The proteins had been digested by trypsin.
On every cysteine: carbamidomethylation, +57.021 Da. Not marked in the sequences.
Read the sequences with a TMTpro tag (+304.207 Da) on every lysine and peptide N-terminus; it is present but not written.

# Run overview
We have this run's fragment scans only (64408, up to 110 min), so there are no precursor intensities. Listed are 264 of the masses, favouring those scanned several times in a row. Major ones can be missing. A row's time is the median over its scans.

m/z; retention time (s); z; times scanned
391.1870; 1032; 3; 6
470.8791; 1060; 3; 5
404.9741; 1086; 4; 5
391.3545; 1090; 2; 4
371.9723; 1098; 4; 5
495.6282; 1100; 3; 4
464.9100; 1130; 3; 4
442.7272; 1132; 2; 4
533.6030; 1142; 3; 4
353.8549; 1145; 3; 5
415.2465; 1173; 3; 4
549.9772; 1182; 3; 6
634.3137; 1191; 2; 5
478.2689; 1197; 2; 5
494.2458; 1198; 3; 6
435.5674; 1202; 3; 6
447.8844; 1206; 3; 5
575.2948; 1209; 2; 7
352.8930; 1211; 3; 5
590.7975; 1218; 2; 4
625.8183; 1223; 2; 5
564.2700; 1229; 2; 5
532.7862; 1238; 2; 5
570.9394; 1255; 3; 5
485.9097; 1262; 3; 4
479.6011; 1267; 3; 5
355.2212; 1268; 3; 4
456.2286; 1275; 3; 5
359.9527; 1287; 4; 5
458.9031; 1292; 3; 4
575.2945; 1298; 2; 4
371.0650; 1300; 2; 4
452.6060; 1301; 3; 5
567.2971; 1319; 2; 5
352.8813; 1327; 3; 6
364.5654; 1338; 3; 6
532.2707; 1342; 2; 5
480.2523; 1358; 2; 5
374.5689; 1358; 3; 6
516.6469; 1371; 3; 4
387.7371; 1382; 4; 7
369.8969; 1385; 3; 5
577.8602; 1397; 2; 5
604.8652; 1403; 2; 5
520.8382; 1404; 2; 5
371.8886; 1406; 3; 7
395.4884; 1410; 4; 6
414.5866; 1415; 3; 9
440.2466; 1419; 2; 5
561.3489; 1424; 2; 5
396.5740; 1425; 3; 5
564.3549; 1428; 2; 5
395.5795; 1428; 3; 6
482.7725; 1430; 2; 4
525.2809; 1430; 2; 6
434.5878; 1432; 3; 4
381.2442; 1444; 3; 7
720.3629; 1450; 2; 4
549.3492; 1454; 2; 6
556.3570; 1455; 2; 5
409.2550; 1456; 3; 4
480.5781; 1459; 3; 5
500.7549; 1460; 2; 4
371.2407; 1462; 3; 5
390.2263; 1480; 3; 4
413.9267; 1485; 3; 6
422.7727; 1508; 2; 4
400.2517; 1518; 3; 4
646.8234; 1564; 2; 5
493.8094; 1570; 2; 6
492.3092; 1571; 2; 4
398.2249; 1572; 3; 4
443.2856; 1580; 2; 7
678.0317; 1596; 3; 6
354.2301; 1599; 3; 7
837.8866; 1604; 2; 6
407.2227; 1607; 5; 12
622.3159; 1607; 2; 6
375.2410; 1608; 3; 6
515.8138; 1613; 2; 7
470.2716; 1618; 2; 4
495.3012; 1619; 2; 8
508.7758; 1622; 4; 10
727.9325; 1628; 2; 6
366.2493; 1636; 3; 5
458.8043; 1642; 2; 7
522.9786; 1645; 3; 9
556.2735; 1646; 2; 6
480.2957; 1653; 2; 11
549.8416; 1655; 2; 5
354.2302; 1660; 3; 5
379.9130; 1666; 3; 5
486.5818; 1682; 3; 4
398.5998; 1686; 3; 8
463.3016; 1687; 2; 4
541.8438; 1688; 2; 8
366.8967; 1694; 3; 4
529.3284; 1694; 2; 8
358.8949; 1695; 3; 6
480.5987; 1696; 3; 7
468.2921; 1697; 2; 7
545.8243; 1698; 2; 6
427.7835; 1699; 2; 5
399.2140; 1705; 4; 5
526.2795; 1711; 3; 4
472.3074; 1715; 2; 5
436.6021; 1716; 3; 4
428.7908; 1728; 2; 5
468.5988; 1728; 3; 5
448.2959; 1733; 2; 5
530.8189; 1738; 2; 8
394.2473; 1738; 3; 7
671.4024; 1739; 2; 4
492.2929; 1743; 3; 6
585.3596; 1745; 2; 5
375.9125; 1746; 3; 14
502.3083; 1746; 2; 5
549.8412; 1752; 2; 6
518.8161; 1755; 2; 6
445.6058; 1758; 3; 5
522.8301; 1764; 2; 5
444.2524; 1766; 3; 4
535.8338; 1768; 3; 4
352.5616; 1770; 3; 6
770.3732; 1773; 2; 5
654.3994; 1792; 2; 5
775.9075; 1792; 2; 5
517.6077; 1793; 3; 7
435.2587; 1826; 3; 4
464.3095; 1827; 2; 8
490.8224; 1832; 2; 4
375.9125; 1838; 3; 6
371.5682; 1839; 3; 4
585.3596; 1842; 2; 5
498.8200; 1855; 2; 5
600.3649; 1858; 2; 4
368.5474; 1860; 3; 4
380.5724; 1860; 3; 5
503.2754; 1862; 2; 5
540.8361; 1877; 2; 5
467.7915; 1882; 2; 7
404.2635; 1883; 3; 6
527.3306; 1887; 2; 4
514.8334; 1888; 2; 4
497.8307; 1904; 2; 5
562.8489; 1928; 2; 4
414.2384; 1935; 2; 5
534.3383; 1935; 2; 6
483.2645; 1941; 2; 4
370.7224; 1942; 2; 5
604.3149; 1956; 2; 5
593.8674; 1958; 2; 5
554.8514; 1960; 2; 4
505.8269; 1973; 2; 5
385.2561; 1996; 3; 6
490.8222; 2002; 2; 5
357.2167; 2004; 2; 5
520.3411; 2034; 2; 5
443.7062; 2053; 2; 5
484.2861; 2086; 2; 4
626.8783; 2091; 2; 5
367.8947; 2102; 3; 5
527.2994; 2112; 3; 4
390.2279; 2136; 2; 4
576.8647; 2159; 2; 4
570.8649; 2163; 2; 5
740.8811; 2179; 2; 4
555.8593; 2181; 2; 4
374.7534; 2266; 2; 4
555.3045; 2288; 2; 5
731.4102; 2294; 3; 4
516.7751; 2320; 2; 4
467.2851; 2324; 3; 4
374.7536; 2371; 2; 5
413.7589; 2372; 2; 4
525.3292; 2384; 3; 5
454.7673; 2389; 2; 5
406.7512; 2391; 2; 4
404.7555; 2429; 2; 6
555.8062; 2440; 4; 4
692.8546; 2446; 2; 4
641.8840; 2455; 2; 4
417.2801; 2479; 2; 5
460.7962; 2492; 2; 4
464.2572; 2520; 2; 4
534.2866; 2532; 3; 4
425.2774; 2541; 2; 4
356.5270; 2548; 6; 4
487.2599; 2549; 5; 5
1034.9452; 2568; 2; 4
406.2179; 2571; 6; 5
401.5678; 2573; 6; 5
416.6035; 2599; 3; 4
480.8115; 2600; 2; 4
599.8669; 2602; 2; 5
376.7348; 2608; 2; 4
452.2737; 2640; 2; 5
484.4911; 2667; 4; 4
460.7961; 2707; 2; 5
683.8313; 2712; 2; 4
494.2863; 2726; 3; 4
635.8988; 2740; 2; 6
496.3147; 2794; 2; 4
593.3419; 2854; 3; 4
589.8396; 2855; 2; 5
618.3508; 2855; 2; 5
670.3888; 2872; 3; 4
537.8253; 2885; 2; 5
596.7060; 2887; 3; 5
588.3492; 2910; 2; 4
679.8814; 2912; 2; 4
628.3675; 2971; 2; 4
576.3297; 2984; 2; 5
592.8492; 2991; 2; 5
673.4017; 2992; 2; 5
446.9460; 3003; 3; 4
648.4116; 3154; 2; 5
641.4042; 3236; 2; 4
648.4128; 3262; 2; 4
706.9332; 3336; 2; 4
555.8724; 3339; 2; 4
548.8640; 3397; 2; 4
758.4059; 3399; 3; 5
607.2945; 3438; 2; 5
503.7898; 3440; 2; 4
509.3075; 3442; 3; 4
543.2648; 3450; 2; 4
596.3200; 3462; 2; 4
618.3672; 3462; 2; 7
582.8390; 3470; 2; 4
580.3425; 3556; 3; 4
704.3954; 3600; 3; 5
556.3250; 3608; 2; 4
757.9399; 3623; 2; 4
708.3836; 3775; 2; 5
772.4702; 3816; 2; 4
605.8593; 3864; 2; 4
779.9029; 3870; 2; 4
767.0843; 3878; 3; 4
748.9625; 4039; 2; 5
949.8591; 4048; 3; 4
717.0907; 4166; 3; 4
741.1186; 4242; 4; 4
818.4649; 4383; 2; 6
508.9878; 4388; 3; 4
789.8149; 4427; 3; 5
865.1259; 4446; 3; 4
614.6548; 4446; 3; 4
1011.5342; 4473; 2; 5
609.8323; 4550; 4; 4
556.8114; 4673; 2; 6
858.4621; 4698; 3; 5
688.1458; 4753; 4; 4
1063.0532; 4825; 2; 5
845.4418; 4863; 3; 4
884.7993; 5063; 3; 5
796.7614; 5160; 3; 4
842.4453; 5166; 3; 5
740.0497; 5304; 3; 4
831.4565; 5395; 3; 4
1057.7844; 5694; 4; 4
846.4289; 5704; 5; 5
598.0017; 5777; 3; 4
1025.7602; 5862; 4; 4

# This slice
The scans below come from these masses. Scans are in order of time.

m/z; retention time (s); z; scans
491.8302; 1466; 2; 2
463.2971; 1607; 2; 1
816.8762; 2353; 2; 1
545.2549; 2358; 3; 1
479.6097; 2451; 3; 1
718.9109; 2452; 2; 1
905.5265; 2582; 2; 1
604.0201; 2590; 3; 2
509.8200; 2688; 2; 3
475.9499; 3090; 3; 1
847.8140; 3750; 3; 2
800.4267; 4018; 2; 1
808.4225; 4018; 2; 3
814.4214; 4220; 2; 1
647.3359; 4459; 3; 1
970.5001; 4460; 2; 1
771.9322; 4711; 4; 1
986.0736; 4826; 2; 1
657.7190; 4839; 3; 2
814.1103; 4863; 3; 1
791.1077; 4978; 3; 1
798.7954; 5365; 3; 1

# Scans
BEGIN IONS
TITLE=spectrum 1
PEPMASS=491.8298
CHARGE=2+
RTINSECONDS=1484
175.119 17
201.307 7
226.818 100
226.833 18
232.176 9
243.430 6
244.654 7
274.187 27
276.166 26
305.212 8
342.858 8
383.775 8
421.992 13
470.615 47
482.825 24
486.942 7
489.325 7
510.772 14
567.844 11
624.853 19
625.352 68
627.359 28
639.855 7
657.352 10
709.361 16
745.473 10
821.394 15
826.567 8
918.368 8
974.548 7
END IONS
Peak annotations: no assignments
Possible identities: no peptide assigned

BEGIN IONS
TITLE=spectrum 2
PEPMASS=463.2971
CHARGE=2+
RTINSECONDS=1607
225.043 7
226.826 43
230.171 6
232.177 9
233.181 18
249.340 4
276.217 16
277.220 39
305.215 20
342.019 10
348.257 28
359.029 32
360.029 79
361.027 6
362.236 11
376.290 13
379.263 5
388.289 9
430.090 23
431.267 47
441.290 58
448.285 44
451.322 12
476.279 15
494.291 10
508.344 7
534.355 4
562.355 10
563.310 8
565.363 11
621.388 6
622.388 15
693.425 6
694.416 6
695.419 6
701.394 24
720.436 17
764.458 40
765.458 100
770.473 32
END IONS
Peak annotations: no assignments
Possible identities: unknown

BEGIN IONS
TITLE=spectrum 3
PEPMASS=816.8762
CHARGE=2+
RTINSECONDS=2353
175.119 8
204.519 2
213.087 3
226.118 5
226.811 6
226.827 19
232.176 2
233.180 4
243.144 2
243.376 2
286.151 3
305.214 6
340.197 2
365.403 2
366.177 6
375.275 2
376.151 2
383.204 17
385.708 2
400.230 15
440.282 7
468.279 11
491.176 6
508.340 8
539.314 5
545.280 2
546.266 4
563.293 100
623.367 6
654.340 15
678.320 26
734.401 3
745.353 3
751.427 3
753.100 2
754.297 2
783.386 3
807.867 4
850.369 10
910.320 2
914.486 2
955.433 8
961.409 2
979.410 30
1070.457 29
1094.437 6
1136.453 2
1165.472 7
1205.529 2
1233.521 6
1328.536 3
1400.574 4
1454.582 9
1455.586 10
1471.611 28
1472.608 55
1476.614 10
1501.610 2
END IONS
Peak annotations: 175.119 -> y_1 +R, 400.230 -> y_3 +PQ, 563.293 -> y_4 +Y, 678.320 -> y_5 +D, 850.369 -> y_7 +GD, 979.410 -> y_8 +E, 1094.437 -> y_9 +D, 1165.472 -> y_10 +A, 468.279 -> b_1 +Y, 539.314 -> b_2 +A, 654.340 -> b_3 +D, 783.386 -> b_4 +E, 955.433 -> b_6 +GD, 1070.457 -> b_7 +D, 1233.521 -> b_8 +Y, 286.151 -> y_2-NH3, 383.204 -> y_3-NH3, 545.280 -> y_4-H2O, 546.266 -> y_4-NH3, 961.409 -> y_8-H2O, 440.282 -> a_1, 1205.529 -> a_8, 807.867 -> prec-H2O++, 226.118 -> internal-PQ, 376.151 -> internal-DYP, 491.176 -> internal-DDYP, 305.214 -> tag ion
Possible identities:
#1 YADEGDDYPQR (0.99)

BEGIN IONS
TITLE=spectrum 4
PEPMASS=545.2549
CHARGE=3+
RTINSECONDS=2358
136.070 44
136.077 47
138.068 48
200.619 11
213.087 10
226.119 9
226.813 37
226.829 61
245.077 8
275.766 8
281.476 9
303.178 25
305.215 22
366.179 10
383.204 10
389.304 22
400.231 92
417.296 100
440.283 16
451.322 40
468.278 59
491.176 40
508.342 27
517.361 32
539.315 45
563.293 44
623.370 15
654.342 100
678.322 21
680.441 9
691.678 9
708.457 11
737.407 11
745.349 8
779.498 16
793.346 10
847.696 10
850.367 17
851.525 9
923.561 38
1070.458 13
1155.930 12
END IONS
Peak annotations: 303.178 -> y_2 +QR, 400.231 -> y_3 +P, 200.619 -> y_3++, 563.293 -> y_4 +Y, 678.322 -> y_5 +D, 793.346 -> y_6 +D, 850.367 -> y_7 +G, 468.278 -> b_1 +Y, 539.315 -> b_2 +A, 654.342 -> b_3 +D, 1070.458 -> b_7, 383.204 -> y_3-NH3, 440.283 -> a_1, 226.119 -> internal-PQ, 245.077 -> internal-DE, 491.176 -> internal-DDYP, 136.077 -> imm(Y), 305.215 -> tag ion
Possible identities:
#1 YADEGDDYPQR selected as M+1 (0.99)

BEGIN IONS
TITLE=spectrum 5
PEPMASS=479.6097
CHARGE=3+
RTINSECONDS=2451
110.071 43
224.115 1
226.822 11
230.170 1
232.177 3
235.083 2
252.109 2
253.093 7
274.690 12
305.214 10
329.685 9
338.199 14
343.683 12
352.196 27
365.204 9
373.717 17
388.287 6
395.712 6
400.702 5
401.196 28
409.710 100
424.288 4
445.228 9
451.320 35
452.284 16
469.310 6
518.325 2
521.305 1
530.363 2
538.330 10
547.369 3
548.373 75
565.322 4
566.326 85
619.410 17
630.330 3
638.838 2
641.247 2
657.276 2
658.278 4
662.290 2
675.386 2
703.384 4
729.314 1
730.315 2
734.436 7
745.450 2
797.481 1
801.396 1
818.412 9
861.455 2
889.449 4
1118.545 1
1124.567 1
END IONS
Peak annotations: 451.320 -> y_1 +K, 548.373 -> y_2 +P, 274.690 -> y_2++, 619.410 -> y_3 +A, 734.436 -> y_4 +D, 452.284 -> b_1 +F, 566.326 -> b_2 +N, 703.384 -> b_3 +H, 352.196 -> b_3++, 818.412 -> b_4 +D, 409.710 -> b_4++, 889.449 -> b_5 +A, 445.228 -> b_5++, 530.363 -> y_2-H2O, 343.683 -> b_3-NH3++, 400.702 -> b_4-H2O++, 401.196 -> b_4-NH3++, 424.288 -> a_1, 538.330 -> a_2, 675.386 -> a_3, 861.455 -> a_5, 224.115 -> internal-NH-CO, 252.109 -> internal-NH, 253.093 -> internal-HD, 110.071 -> imm(H), 305.214 -> tag ion
Possible identities:
#1 FNHDAPK (0.99)

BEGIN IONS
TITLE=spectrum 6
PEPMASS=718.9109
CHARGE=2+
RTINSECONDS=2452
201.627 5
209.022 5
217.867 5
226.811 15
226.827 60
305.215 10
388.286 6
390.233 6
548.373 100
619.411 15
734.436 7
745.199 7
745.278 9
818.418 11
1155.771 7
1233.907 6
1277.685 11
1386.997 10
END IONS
Same neutral mass as scan 5, in a different charge state and at about the same time. Recurring here: scan 5's b_4, y_2, y_3 and y_4.
Peak annotations: 548.373 -> y_2 +PK, 619.411 -> y_3 +A, 734.436 -> y_4 +D, 818.418 -> b_4, 305.215 -> tag ion
Possible identities:
#1 FNHDAPK (0.95)

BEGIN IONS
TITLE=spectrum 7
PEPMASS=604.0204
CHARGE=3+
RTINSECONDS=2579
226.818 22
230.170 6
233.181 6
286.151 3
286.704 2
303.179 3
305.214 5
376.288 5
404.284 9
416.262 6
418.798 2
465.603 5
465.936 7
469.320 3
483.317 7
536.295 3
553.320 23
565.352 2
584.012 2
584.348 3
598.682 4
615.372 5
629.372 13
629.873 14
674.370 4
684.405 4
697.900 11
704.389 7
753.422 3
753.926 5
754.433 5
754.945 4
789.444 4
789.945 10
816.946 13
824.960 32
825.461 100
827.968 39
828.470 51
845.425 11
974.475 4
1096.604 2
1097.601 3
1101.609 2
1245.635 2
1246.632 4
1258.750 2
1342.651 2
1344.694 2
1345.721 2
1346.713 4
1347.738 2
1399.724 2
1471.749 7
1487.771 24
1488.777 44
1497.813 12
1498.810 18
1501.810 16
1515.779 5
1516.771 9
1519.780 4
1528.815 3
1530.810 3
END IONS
Peak annotations: 303.179 -> y_2 +QR, 416.262 -> y_3 +L, 553.320 -> y_4 +H, 845.425 -> y_6 +YE, 974.475 -> y_7 +E, 404.284 -> b_1 +V, 418.798 -> b_2++ +K, 483.317 -> b_3++ +E, 629.372 -> b_5++ +YE, 697.900 -> b_6++ +H, 754.433 -> b_7++ +L, 286.151 -> y_2-NH3, 536.295 -> y_4-NH3, 376.288 -> a_1, 305.214 -> tag ion, 629.873 -> b_5++ M+1
Possible identities:
#1 VKEYEHLQR (0.99)

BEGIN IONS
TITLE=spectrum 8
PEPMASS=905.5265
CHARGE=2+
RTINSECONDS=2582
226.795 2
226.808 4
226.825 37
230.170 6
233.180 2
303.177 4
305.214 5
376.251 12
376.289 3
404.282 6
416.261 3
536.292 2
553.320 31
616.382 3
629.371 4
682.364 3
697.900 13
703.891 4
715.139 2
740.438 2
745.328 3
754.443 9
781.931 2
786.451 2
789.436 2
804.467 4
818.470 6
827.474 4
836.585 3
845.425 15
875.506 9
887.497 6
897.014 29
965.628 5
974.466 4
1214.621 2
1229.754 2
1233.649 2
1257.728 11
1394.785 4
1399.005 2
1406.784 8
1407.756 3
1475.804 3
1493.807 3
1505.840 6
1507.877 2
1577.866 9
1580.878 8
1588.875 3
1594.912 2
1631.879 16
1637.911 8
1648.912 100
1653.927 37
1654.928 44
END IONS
The same neutral mass as scan 7, in a different charge state and at about the same time. The peaks in common include scan 7's b_5++, b_6++, b_7++, y_2, y_3, y_4, y_6 and y_7.
Peak annotations: 303.177 -> y_2 +QR, 416.261 -> y_3 +L, 553.320 -> y_4 +H, 682.364 -> y_5 +E, 845.425 -> y_6 +Y, 974.466 -> y_7 +E, 703.891 -> y_8++ +K, 404.282 -> b_1 +V, 836.585 -> b_2 +K, 965.628 -> b_3 +E, 1257.728 -> b_5 +YE, 629.371 -> b_5++, 1394.785 -> b_6 +H, 697.900 -> b_6++, 1507.877 -> b_7 +L, 754.443 -> b_7++, 818.470 -> b_8++ +Q, 536.292 -> y_4-NH3, 376.289 -> a_1, 897.014 -> prec-NH3++, 305.214 -> tag ion
Possible identities:
#1 VKEYEHLQR (0.99)

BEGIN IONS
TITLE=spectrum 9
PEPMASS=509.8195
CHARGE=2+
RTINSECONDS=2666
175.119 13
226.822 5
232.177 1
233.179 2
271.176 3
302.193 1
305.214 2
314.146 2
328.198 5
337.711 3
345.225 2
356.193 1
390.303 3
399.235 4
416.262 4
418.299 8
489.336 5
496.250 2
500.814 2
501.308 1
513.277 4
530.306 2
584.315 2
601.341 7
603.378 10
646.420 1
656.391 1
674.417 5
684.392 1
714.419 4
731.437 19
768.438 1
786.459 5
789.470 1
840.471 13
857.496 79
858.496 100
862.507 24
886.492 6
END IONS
Peak annotations: 175.119 -> y_1 +R, 345.225 -> y_3 +GI, 416.262 -> y_4 +A, 530.306 -> y_5 +N, 601.341 -> y_6 +A, 418.299 -> b_1 +I, 489.336 -> b_2 +A, 603.378 -> b_3 +N, 674.417 -> b_4 +A, 731.437 -> b_5 +G, 271.176 -> y_2-NH3, 328.198 -> y_3-NH3, 399.235 -> y_4-NH3, 513.277 -> y_5-NH3, 584.315 -> y_6-NH3, 390.303 -> a_1, 646.420 -> a_4, 500.814 -> prec-H2O++, 501.308 -> prec-NH3++, 314.146 -> internal-ANAG, 356.193 -> internal-NAGI, 305.214 -> tag ion
Possible identities:
#1 IANAGIR (0.98)

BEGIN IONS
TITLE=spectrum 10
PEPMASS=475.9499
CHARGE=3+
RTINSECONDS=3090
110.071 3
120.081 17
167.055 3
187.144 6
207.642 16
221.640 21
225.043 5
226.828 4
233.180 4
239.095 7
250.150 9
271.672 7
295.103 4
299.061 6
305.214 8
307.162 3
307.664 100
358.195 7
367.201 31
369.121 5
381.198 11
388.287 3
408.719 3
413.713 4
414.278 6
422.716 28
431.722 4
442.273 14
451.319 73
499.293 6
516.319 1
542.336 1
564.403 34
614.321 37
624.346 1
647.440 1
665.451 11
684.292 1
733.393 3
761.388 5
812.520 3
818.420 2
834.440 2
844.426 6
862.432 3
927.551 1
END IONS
Peak annotations: 451.319 -> y_1 +K, 564.403 -> y_2 +I, 665.451 -> y_3 +T, 812.520 -> y_4 +F, 927.551 -> y_5 +D, 442.273 -> b_1 +H, 221.640 -> b_1++, 499.293 -> b_2 +G, 250.150 -> b_2++, 614.321 -> b_3 +D, 307.664 -> b_3++, 761.388 -> b_4 +F, 381.198 -> b_4++, 862.432 -> b_5 +T, 431.722 -> b_5++, 647.440 -> y_3-H2O, 844.426 -> b_5-H2O, 422.716 -> b_5-H2O++, 414.278 -> a_1, 733.393 -> a_4, 834.440 -> a_5, 110.071 -> imm(H), 120.081 -> imm(F), 305.214 -> tag ion
Possible identities:
#1 HGDFTIK (0.99)

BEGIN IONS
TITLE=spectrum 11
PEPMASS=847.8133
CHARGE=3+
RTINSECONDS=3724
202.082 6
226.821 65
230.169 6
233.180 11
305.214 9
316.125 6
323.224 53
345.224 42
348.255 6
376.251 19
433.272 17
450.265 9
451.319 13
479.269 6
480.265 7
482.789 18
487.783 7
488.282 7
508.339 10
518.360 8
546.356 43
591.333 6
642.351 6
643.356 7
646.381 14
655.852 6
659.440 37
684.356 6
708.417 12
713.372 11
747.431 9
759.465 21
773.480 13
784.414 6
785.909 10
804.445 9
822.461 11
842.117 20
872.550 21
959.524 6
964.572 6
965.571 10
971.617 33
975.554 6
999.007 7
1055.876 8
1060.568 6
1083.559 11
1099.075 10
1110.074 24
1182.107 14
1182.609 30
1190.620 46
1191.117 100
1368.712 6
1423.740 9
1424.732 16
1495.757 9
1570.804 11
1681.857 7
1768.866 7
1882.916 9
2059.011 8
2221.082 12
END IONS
Peak annotations: 451.319 -> y_1 +K, 508.339 -> y_2 +G, 708.417 -> y_4 +AQ[+0.9840], 822.461 -> y_5 +N, 959.524 -> y_6 +H, 480.265 -> y_6++, 1060.568 -> y_7 +T, 1570.804 -> y_12, 785.909 -> y_12++, 433.272 -> b_1 +Q, 646.381 -> b_3 +NV, 759.465 -> b_4 +L, 872.550 -> b_5 +L, 971.617 -> b_6 +V, 305.214 -> tag ion
Possible identities:
#1 QNVLLVPQEGVTHNAQ[+0.9840]GK (0.90)
#2 QNVLLVPQEGVTHN[+0.9840]AQGK (0.05)
Localization is not certain.

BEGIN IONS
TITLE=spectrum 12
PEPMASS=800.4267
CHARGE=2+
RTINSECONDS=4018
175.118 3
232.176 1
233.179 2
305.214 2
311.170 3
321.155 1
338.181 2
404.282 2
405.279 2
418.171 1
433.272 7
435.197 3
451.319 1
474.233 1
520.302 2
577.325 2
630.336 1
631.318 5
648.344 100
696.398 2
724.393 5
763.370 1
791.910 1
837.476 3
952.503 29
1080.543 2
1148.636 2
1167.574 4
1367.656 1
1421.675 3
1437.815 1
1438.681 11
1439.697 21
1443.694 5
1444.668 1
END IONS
Peak annotations: 175.118 -> y_1 +R, 338.181 -> y_2 +Y, 648.344 -> y_5 +PVN, 763.370 -> y_6 +D, 1080.543 -> y_9 +GFL, 1167.574 -> y_10 +S, 433.272 -> b_1 +Q, 520.302 -> b_2 +S, 577.325 -> b_3 +G, 724.393 -> b_4 +F, 837.476 -> b_5 +L, 952.503 -> b_6 +D, 321.155 -> y_2-NH3, 435.197 -> y_3-NH3, 631.318 -> y_5-NH3, 405.279 -> a_1, 696.398 -> a_4, 791.910 -> prec-NH3++, 311.170 -> internal-PVN, 474.233 -> internal-PVNY, 305.214 -> tag ion
Possible identities:
#1 QSGFLDPVNYR (0.99)

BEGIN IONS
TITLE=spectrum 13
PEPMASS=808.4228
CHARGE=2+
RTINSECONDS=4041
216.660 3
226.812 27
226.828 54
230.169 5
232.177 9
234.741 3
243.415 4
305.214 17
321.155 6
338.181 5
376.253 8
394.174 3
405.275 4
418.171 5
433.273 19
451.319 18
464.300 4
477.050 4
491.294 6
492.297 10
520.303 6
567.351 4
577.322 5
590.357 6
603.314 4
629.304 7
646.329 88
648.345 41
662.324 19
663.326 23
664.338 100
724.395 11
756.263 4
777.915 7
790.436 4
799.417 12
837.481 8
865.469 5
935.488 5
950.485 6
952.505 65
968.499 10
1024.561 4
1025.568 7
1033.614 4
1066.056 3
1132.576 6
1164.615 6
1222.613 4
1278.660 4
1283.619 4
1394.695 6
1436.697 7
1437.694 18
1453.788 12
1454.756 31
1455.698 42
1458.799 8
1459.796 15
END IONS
Against scan 12, the neutral mass is about 15.99 Da heavier. The peaks in common include that scan's b_1, b_2, b_3, b_4, b_5, b_6 and y_2. Moved by the same mass: that scan's y_5 to 664.338.
Peak annotations: 338.181 -> y_2 +YR, 664.338 -> y_5 +P[+15.9949]VN, 433.273 -> b_1 +Q, 520.303 -> b_2 +S, 577.322 -> b_3 +G, 724.395 -> b_4 +F, 837.481 -> b_5 +L, 952.505 -> b_6 +D, 1164.615 -> b_8 +P[+15.9949]V, 1278.660 -> b_9 +N, 321.155 -> y_2-NH3, 935.488 -> b_6-NH3, 405.275 -> a_1, 799.417 -> prec-H2O++, 305.214 -> tag ion
Possible identities:
#1 QSGFLDP[+15.9949]VNYR (0.70)

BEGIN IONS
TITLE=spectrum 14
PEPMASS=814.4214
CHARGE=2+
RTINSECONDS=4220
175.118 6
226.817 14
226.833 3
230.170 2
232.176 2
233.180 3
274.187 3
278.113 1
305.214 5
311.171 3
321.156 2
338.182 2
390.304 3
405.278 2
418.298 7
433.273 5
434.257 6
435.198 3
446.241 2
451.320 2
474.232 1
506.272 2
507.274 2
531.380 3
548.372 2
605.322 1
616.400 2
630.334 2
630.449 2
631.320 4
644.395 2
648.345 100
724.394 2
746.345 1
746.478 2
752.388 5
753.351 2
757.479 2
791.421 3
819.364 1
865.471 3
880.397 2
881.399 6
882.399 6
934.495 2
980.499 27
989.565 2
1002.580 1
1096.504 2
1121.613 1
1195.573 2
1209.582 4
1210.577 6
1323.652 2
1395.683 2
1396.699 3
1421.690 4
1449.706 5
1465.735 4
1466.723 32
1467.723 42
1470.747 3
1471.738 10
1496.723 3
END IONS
Relative to scan 12, this peptide measures about 27.99 Da heavier. Recurring here: that scan's b_1, y_1, y_2 and y_5. Shifted by that mass: scan 12's b_3 to 605.322, b_4 to 752.388, b_5 to 865.471, b_6 to 980.499, y_10 to 1195.573.
Peak annotations: 175.118 -> y_1 +R, 338.182 -> y_2 +Y, 648.345 -> y_5 +PVN, 1195.573 -> y_10, 433.273 -> b_1 +Q, 605.322 -> b_3 +S[+27.9949]G, 752.388 -> b_4 +F, 865.471 -> b_5 +L, 980.499 -> b_6 +D, 321.156 -> y_2-NH3, 435.198 -> y_3-NH3, 631.320 -> y_5-NH3, 746.345 -> y_6-NH3, 405.278 -> a_1, 724.394 -> a_4, 278.113 -> internal-NY, 311.171 -> internal-PVN, 474.232 -> internal-PVNY, 305.214 -> tag ion
Possible identities:
#1 QS[+27.9949]GFLDPVNYR (0.90)

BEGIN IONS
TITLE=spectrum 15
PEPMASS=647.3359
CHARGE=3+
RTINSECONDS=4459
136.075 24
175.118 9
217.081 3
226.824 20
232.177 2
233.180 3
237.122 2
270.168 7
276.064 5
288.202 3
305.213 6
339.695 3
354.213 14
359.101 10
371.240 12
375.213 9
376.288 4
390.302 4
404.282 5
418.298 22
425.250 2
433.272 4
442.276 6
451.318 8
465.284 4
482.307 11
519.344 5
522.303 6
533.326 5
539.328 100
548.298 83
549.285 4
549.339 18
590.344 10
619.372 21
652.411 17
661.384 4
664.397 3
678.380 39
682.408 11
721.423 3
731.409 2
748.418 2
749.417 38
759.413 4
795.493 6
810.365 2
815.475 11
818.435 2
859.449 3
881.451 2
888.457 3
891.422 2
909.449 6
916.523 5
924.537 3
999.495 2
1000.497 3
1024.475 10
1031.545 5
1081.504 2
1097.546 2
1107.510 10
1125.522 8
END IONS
Peak annotations: 175.118 -> y_1 +R, 371.240 -> y_3 +PV, 442.276 -> y_4 +A, 539.328 -> y_5 +P, 270.168 -> y_5++, 652.411 -> y_6 +I, 815.475 -> y_7 +Y, 916.523 -> y_8 +T, 1031.545 -> y_9 +D, 418.298 -> b_1 +L, 549.339 -> b_2 +M, 678.380 -> b_3 +E, 749.417 -> b_4 +A, 909.449 -> b_5 +C, 1024.475 -> b_6 +D, 1125.522 -> b_7 +T, 354.213 -> y_3-NH3, 425.250 -> y_4-NH3, 522.303 -> y_5-NH3, 731.409 -> b_4-H2O, 1107.510 -> b_7-H2O, 390.302 -> a_1, 721.423 -> a_4, 881.451 -> a_5, 217.081 -> internal-DT, 276.064 -> internal-CD, 136.075 -> imm(Y), 305.213 -> tag ion
Possible identities:
#1 LMEACDTYIPAPVR (0.99)
Likely interfering peptide: ITYLEQENYPPLR, charge 3, m/z 647.35; its peaks: 288.202 -> y_2, 482.307 -> y_4, 519.344 -> b_2, 682.408 -> b_3, 759.413 -> y_6, 795.493 -> b_4, 888.457 -> y_7, 924.537 -> b_5

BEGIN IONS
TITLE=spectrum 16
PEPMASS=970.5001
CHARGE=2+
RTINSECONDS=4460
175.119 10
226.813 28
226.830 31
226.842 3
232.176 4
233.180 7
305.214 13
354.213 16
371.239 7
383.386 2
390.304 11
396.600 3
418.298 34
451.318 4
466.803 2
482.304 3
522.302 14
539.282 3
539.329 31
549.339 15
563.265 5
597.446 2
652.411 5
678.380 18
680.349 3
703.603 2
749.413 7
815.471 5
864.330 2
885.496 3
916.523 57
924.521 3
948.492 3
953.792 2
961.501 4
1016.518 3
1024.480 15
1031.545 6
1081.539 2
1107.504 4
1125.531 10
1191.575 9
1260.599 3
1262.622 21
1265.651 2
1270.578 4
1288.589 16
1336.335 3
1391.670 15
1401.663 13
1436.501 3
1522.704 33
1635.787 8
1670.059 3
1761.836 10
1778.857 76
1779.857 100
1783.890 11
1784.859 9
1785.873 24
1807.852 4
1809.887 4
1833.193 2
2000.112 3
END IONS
Same neutral mass as scan 15, in a different charge state and at about the same time. Shared peaks include that scan's b_7, y_1, y_3, y_5, y_6, y_7, y_8 and y_9.
Peak annotations: 175.119 -> y_1 +R, 371.239 -> y_3 +PV, 539.329 -> y_5 +PA, 652.411 -> y_6 +I, 815.471 -> y_7 +Y, 916.523 -> y_8 +T, 1031.545 -> y_9 +D, 1191.575 -> y_10 +C, 1262.622 -> y_11 +A, 1391.670 -> y_12 +E, 1522.704 -> y_13 +M, 418.298 -> b_1 +L, 549.339 -> b_2 +M, 678.380 -> b_3 +E, 749.413 -> b_4 +A, 1024.480 -> b_6 +CD, 1125.531 -> b_7 +T, 1288.589 -> b_8 +Y, 1401.663 -> b_9 +I, 354.213 -> y_3-NH3, 522.302 -> y_5-NH3, 1107.504 -> b_7-H2O, 1270.578 -> b_8-H2O, 390.304 -> a_1, 961.501 -> prec-H2O++, 305.214 -> tag ion
Possible identities:
#1 LMEACDTYIPAPVR (0.99)

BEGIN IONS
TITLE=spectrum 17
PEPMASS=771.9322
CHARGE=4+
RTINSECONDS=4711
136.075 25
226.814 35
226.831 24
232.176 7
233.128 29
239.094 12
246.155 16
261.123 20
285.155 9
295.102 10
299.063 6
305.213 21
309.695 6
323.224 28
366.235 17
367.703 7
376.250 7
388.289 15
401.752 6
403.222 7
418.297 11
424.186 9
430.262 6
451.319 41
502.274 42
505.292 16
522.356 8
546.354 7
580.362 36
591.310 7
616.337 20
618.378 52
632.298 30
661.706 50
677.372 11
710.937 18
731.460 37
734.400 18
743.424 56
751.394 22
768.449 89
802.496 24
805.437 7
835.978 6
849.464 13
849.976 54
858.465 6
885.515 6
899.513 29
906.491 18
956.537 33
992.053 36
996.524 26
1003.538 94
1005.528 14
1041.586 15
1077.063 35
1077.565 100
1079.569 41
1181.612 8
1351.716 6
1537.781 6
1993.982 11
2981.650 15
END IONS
Peak annotations: 451.319 -> y_1 +K, 580.362 -> y_2 +E, 743.424 -> y_3 +Y, 906.491 -> y_4 +Y, 1003.538 -> y_5 +P, 502.274 -> y_5++, 376.250 -> b_1 +A, 505.292 -> b_2 +E, 618.378 -> b_3 +L, 731.460 -> b_4 +L, 802.496 -> b_5 +A, 710.937 -> b_8++ +GEK, 768.449 -> b_9++ +D, 849.976 -> b_10++ +Y, 899.513 -> b_11++ +V, 956.537 -> b_12++ +N, 992.053 -> b_13++ +A, 1041.586 -> b_14++ +V, 233.128 -> internal-PY-CO, 261.123 -> internal-PY, 285.155 -> internal-VNA, 424.186 -> internal-PYY, 734.400 -> internal-GEKD, 136.075 -> imm(Y), 305.213 -> tag ion
Possible identities:
#1 AELLAGEKDYVNAVPYYEK (0.99)

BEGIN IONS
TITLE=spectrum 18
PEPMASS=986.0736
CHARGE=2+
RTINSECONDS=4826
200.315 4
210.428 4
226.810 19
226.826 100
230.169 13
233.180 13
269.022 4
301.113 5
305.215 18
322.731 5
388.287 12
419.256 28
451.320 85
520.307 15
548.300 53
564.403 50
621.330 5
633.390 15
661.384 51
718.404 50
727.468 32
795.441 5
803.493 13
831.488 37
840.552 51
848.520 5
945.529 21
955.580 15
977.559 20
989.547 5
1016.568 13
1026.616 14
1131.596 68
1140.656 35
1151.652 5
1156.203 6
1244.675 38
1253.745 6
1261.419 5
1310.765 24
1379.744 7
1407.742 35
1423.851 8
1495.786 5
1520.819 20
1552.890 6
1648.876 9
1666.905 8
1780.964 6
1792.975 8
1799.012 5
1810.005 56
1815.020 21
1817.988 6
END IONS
Peak annotations: 451.320 -> y_1 +K, 564.403 -> y_2 +L, 727.468 -> y_3 +Y, 840.552 -> y_4 +L, 955.580 -> y_5 +D, 1026.616 -> y_6 +A, 1140.656 -> y_7 +N, 1253.745 -> y_8 +I, 1310.765 -> y_9 +G, 1423.851 -> y_10 +L, 1552.890 -> y_11 +E, 419.256 -> b_1 +N, 548.300 -> b_2 +E, 661.384 -> b_3 +L, 718.404 -> b_4 +G, 831.488 -> b_5 +I, 945.529 -> b_6 +N, 1016.568 -> b_7 +A, 1131.596 -> b_8 +D, 1244.675 -> b_9 +L, 1407.742 -> b_10 +Y, 1520.819 -> b_11 +L, 520.307 -> a_2, 633.390 -> a_3, 803.493 -> a_5, 1379.744 -> a_10, 977.559 -> prec-NH3++, 301.113 -> internal-NAD, 305.215 -> tag ion
Possible identities:
#1 NELGINADLYLK (0.99)

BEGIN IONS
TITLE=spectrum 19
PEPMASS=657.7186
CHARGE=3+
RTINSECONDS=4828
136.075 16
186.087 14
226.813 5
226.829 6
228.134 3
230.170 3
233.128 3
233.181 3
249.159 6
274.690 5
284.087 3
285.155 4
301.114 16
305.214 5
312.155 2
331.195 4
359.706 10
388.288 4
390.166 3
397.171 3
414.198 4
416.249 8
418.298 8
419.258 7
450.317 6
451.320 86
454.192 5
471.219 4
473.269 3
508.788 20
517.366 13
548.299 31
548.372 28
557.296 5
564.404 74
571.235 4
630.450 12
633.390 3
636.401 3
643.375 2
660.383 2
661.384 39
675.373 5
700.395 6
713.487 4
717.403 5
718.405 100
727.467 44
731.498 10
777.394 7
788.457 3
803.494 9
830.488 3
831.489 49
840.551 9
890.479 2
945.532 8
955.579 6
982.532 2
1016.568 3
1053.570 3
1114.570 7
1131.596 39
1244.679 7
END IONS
The same neutral mass as scan 18, in a different charge state and at about the same time. Shared peaks include scan 18's b_7, b_8, b_9, y_1, y_2, y_3, y_4 and y_5.
Peak annotations: 451.320 -> y_1 +K, 564.404 -> y_2 +L, 727.467 -> y_3 +Y, 840.551 -> y_4 +L, 955.579 -> y_5 +D, 419.258 -> b_1 +N, 548.299 -> b_2 +E, 661.384 -> b_3 +L, 718.405 -> b_4 +G, 831.489 -> b_5 +I, 945.532 -> b_6 +N, 1016.568 -> b_7 +A, 1131.596 -> b_8 +D, 1244.679 -> b_9 +L, 643.375 -> b_3-H2O, 700.395 -> b_4-H2O, 1114.570 -> b_8-NH3, 633.390 -> a_3, 803.494 -> a_5, 186.087 -> internal-NA, 228.134 -> internal-IN, 285.155 -> internal-GIN, 301.114 -> internal-NAD, 414.198 -> internal-INAD, 136.075 -> imm(Y), 305.214 -> tag ion
Possible identities:
#1 NELGINADLYLK (0.99)
Likely interfering peptide: GAANGLMAEVLESHIR, charge 3, m/z 658.03; its peaks: 675.373 -> b_5, 788.457 -> b_6, 982.532 -> y_8, 1053.570 -> y_9

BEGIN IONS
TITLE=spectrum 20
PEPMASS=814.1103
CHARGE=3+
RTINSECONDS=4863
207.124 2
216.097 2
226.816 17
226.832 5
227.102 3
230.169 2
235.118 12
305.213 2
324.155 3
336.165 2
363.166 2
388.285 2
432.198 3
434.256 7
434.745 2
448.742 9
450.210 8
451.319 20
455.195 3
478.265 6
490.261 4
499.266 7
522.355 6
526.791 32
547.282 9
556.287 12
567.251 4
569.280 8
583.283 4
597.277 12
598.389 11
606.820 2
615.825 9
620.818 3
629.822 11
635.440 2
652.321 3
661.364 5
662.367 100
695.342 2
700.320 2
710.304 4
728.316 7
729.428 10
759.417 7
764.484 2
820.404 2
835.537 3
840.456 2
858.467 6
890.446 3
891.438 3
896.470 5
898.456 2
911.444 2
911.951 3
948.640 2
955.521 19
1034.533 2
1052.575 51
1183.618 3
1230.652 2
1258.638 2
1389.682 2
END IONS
Peak annotations: 451.319 -> y_1 +K, 522.355 -> y_2 +A, 635.440 -> y_3 +I, 764.484 -> y_4 +E, 434.256 -> b_1 +Q[+0.9840], 1034.533 -> b_6, 305.213 -> tag ion
Possible identities:
#1 Q[+0.9840]LQNMNMAQLQAEIAK (0.80)

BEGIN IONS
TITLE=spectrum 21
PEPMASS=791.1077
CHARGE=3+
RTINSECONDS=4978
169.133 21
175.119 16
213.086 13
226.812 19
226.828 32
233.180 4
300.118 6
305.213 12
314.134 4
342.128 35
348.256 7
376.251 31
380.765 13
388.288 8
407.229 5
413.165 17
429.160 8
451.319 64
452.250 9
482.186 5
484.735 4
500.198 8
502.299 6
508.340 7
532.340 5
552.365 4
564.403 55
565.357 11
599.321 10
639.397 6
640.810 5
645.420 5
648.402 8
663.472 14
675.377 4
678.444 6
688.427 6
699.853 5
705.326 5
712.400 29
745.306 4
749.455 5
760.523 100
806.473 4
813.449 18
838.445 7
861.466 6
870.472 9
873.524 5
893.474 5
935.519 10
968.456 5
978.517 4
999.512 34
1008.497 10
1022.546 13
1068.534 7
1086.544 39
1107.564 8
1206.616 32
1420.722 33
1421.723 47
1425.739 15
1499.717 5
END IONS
Peak annotations: 451.319 -> y_1 +K, 564.403 -> y_2 +L, 663.472 -> y_3 +V, 760.523 -> y_4 +P, 380.765 -> y_4++, 452.250 -> b_1 +M[+15.9949], 599.321 -> b_2 +F, 712.400 -> b_3 +I, 813.449 -> b_4 +T, 870.472 -> b_5 +G, 999.512 -> b_6 +E, 1086.544 -> b_7 +S, 648.402 -> b_3-CH4SO, 749.455 -> b_4-CH4SO, 806.473 -> b_5-CH4SO, 935.519 -> b_6-CH4SO, 1022.546 -> b_7-CH4SO, 1068.534 -> b_7-H2O, 213.086 -> internal-PD, 300.118 -> internal-SPD, 314.134 -> internal-ESP, 342.128 -> internal-PDE, 413.165 -> internal-PDEA, 429.160 -> internal-ESPD, 305.213 -> tag ion
Possible identities:
#1 M[+15.9949]FITGESPDEALPVLK (0.99)
Likely interfering peptide: INIIDTPGHVDFTIEVER, charge 3, m/z 791.43; its peaks: 175.119 -> y_1, 532.340 -> b_2, 645.420 -> b_3, 893.474 -> y_7, 1008.497 -> y_8, 1107.564 -> y_9

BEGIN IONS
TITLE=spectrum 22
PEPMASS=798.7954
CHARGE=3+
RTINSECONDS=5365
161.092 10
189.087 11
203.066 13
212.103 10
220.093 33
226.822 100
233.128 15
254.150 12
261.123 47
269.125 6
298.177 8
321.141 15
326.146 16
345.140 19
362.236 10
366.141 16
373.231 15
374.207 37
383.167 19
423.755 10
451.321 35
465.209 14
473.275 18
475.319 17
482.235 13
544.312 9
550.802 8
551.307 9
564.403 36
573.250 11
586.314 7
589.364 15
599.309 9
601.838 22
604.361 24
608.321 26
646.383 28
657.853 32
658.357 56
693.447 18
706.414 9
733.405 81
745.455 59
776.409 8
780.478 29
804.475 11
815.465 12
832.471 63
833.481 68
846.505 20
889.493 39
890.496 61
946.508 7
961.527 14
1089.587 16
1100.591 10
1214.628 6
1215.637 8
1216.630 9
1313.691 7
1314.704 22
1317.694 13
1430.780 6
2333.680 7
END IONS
Peak annotations: 451.321 -> y_1 +K, 564.403 -> y_2 +I, 693.447 -> y_3 +E, 780.478 -> y_4 +S, 589.364 -> b_3 +NGL, 646.383 -> b_4 +G, 745.455 -> b_5 +V, 846.505 -> b_6 +T, 961.527 -> b_7 +D, 1089.587 -> b_8 +Q, 1317.694 -> b_10 +ID, 1430.780 -> b_11 +L, 345.140 -> internal-TDQ
Possible identities:
#1 NGLGVTDQIDLALSEIK (0.99)

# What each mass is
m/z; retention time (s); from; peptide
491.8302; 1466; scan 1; unlabelled
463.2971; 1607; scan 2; unlabelled
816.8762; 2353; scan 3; YADEGDDYPQR
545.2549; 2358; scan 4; YADEGDDYPQR selected as M+1
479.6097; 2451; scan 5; FNHDAPK
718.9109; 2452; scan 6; FNHDAPK
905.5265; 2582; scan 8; VKEYEHLQR
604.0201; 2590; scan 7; VKEYEHLQR
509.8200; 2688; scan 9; IANAGIR
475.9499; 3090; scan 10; HGDFTIK
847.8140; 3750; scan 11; QNVLLVPQEGVTHNAQ[+0.9840]GK (site uncertain)
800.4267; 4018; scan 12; QSGFLDPVNYR
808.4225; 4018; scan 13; QSGFLDP[+15.9949]VNYR (uncertain)
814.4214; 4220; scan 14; QS[+27.9949]GFLDPVNYR
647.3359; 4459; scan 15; LMEACDTYIPAPVR
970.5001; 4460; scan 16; LMEACDTYIPAPVR
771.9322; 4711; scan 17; AELLAGEKDYVNAVPYYEK
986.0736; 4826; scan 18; NELGINADLYLK
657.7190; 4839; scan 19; NELGINADLYLK
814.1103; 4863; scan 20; Q[+0.9840]LQNMNMAQLQAEIAK (uncertain)
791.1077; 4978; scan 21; M[+15.9949]FITGESPDEALPVLK
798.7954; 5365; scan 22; NGLGVTDQIDLALSEIK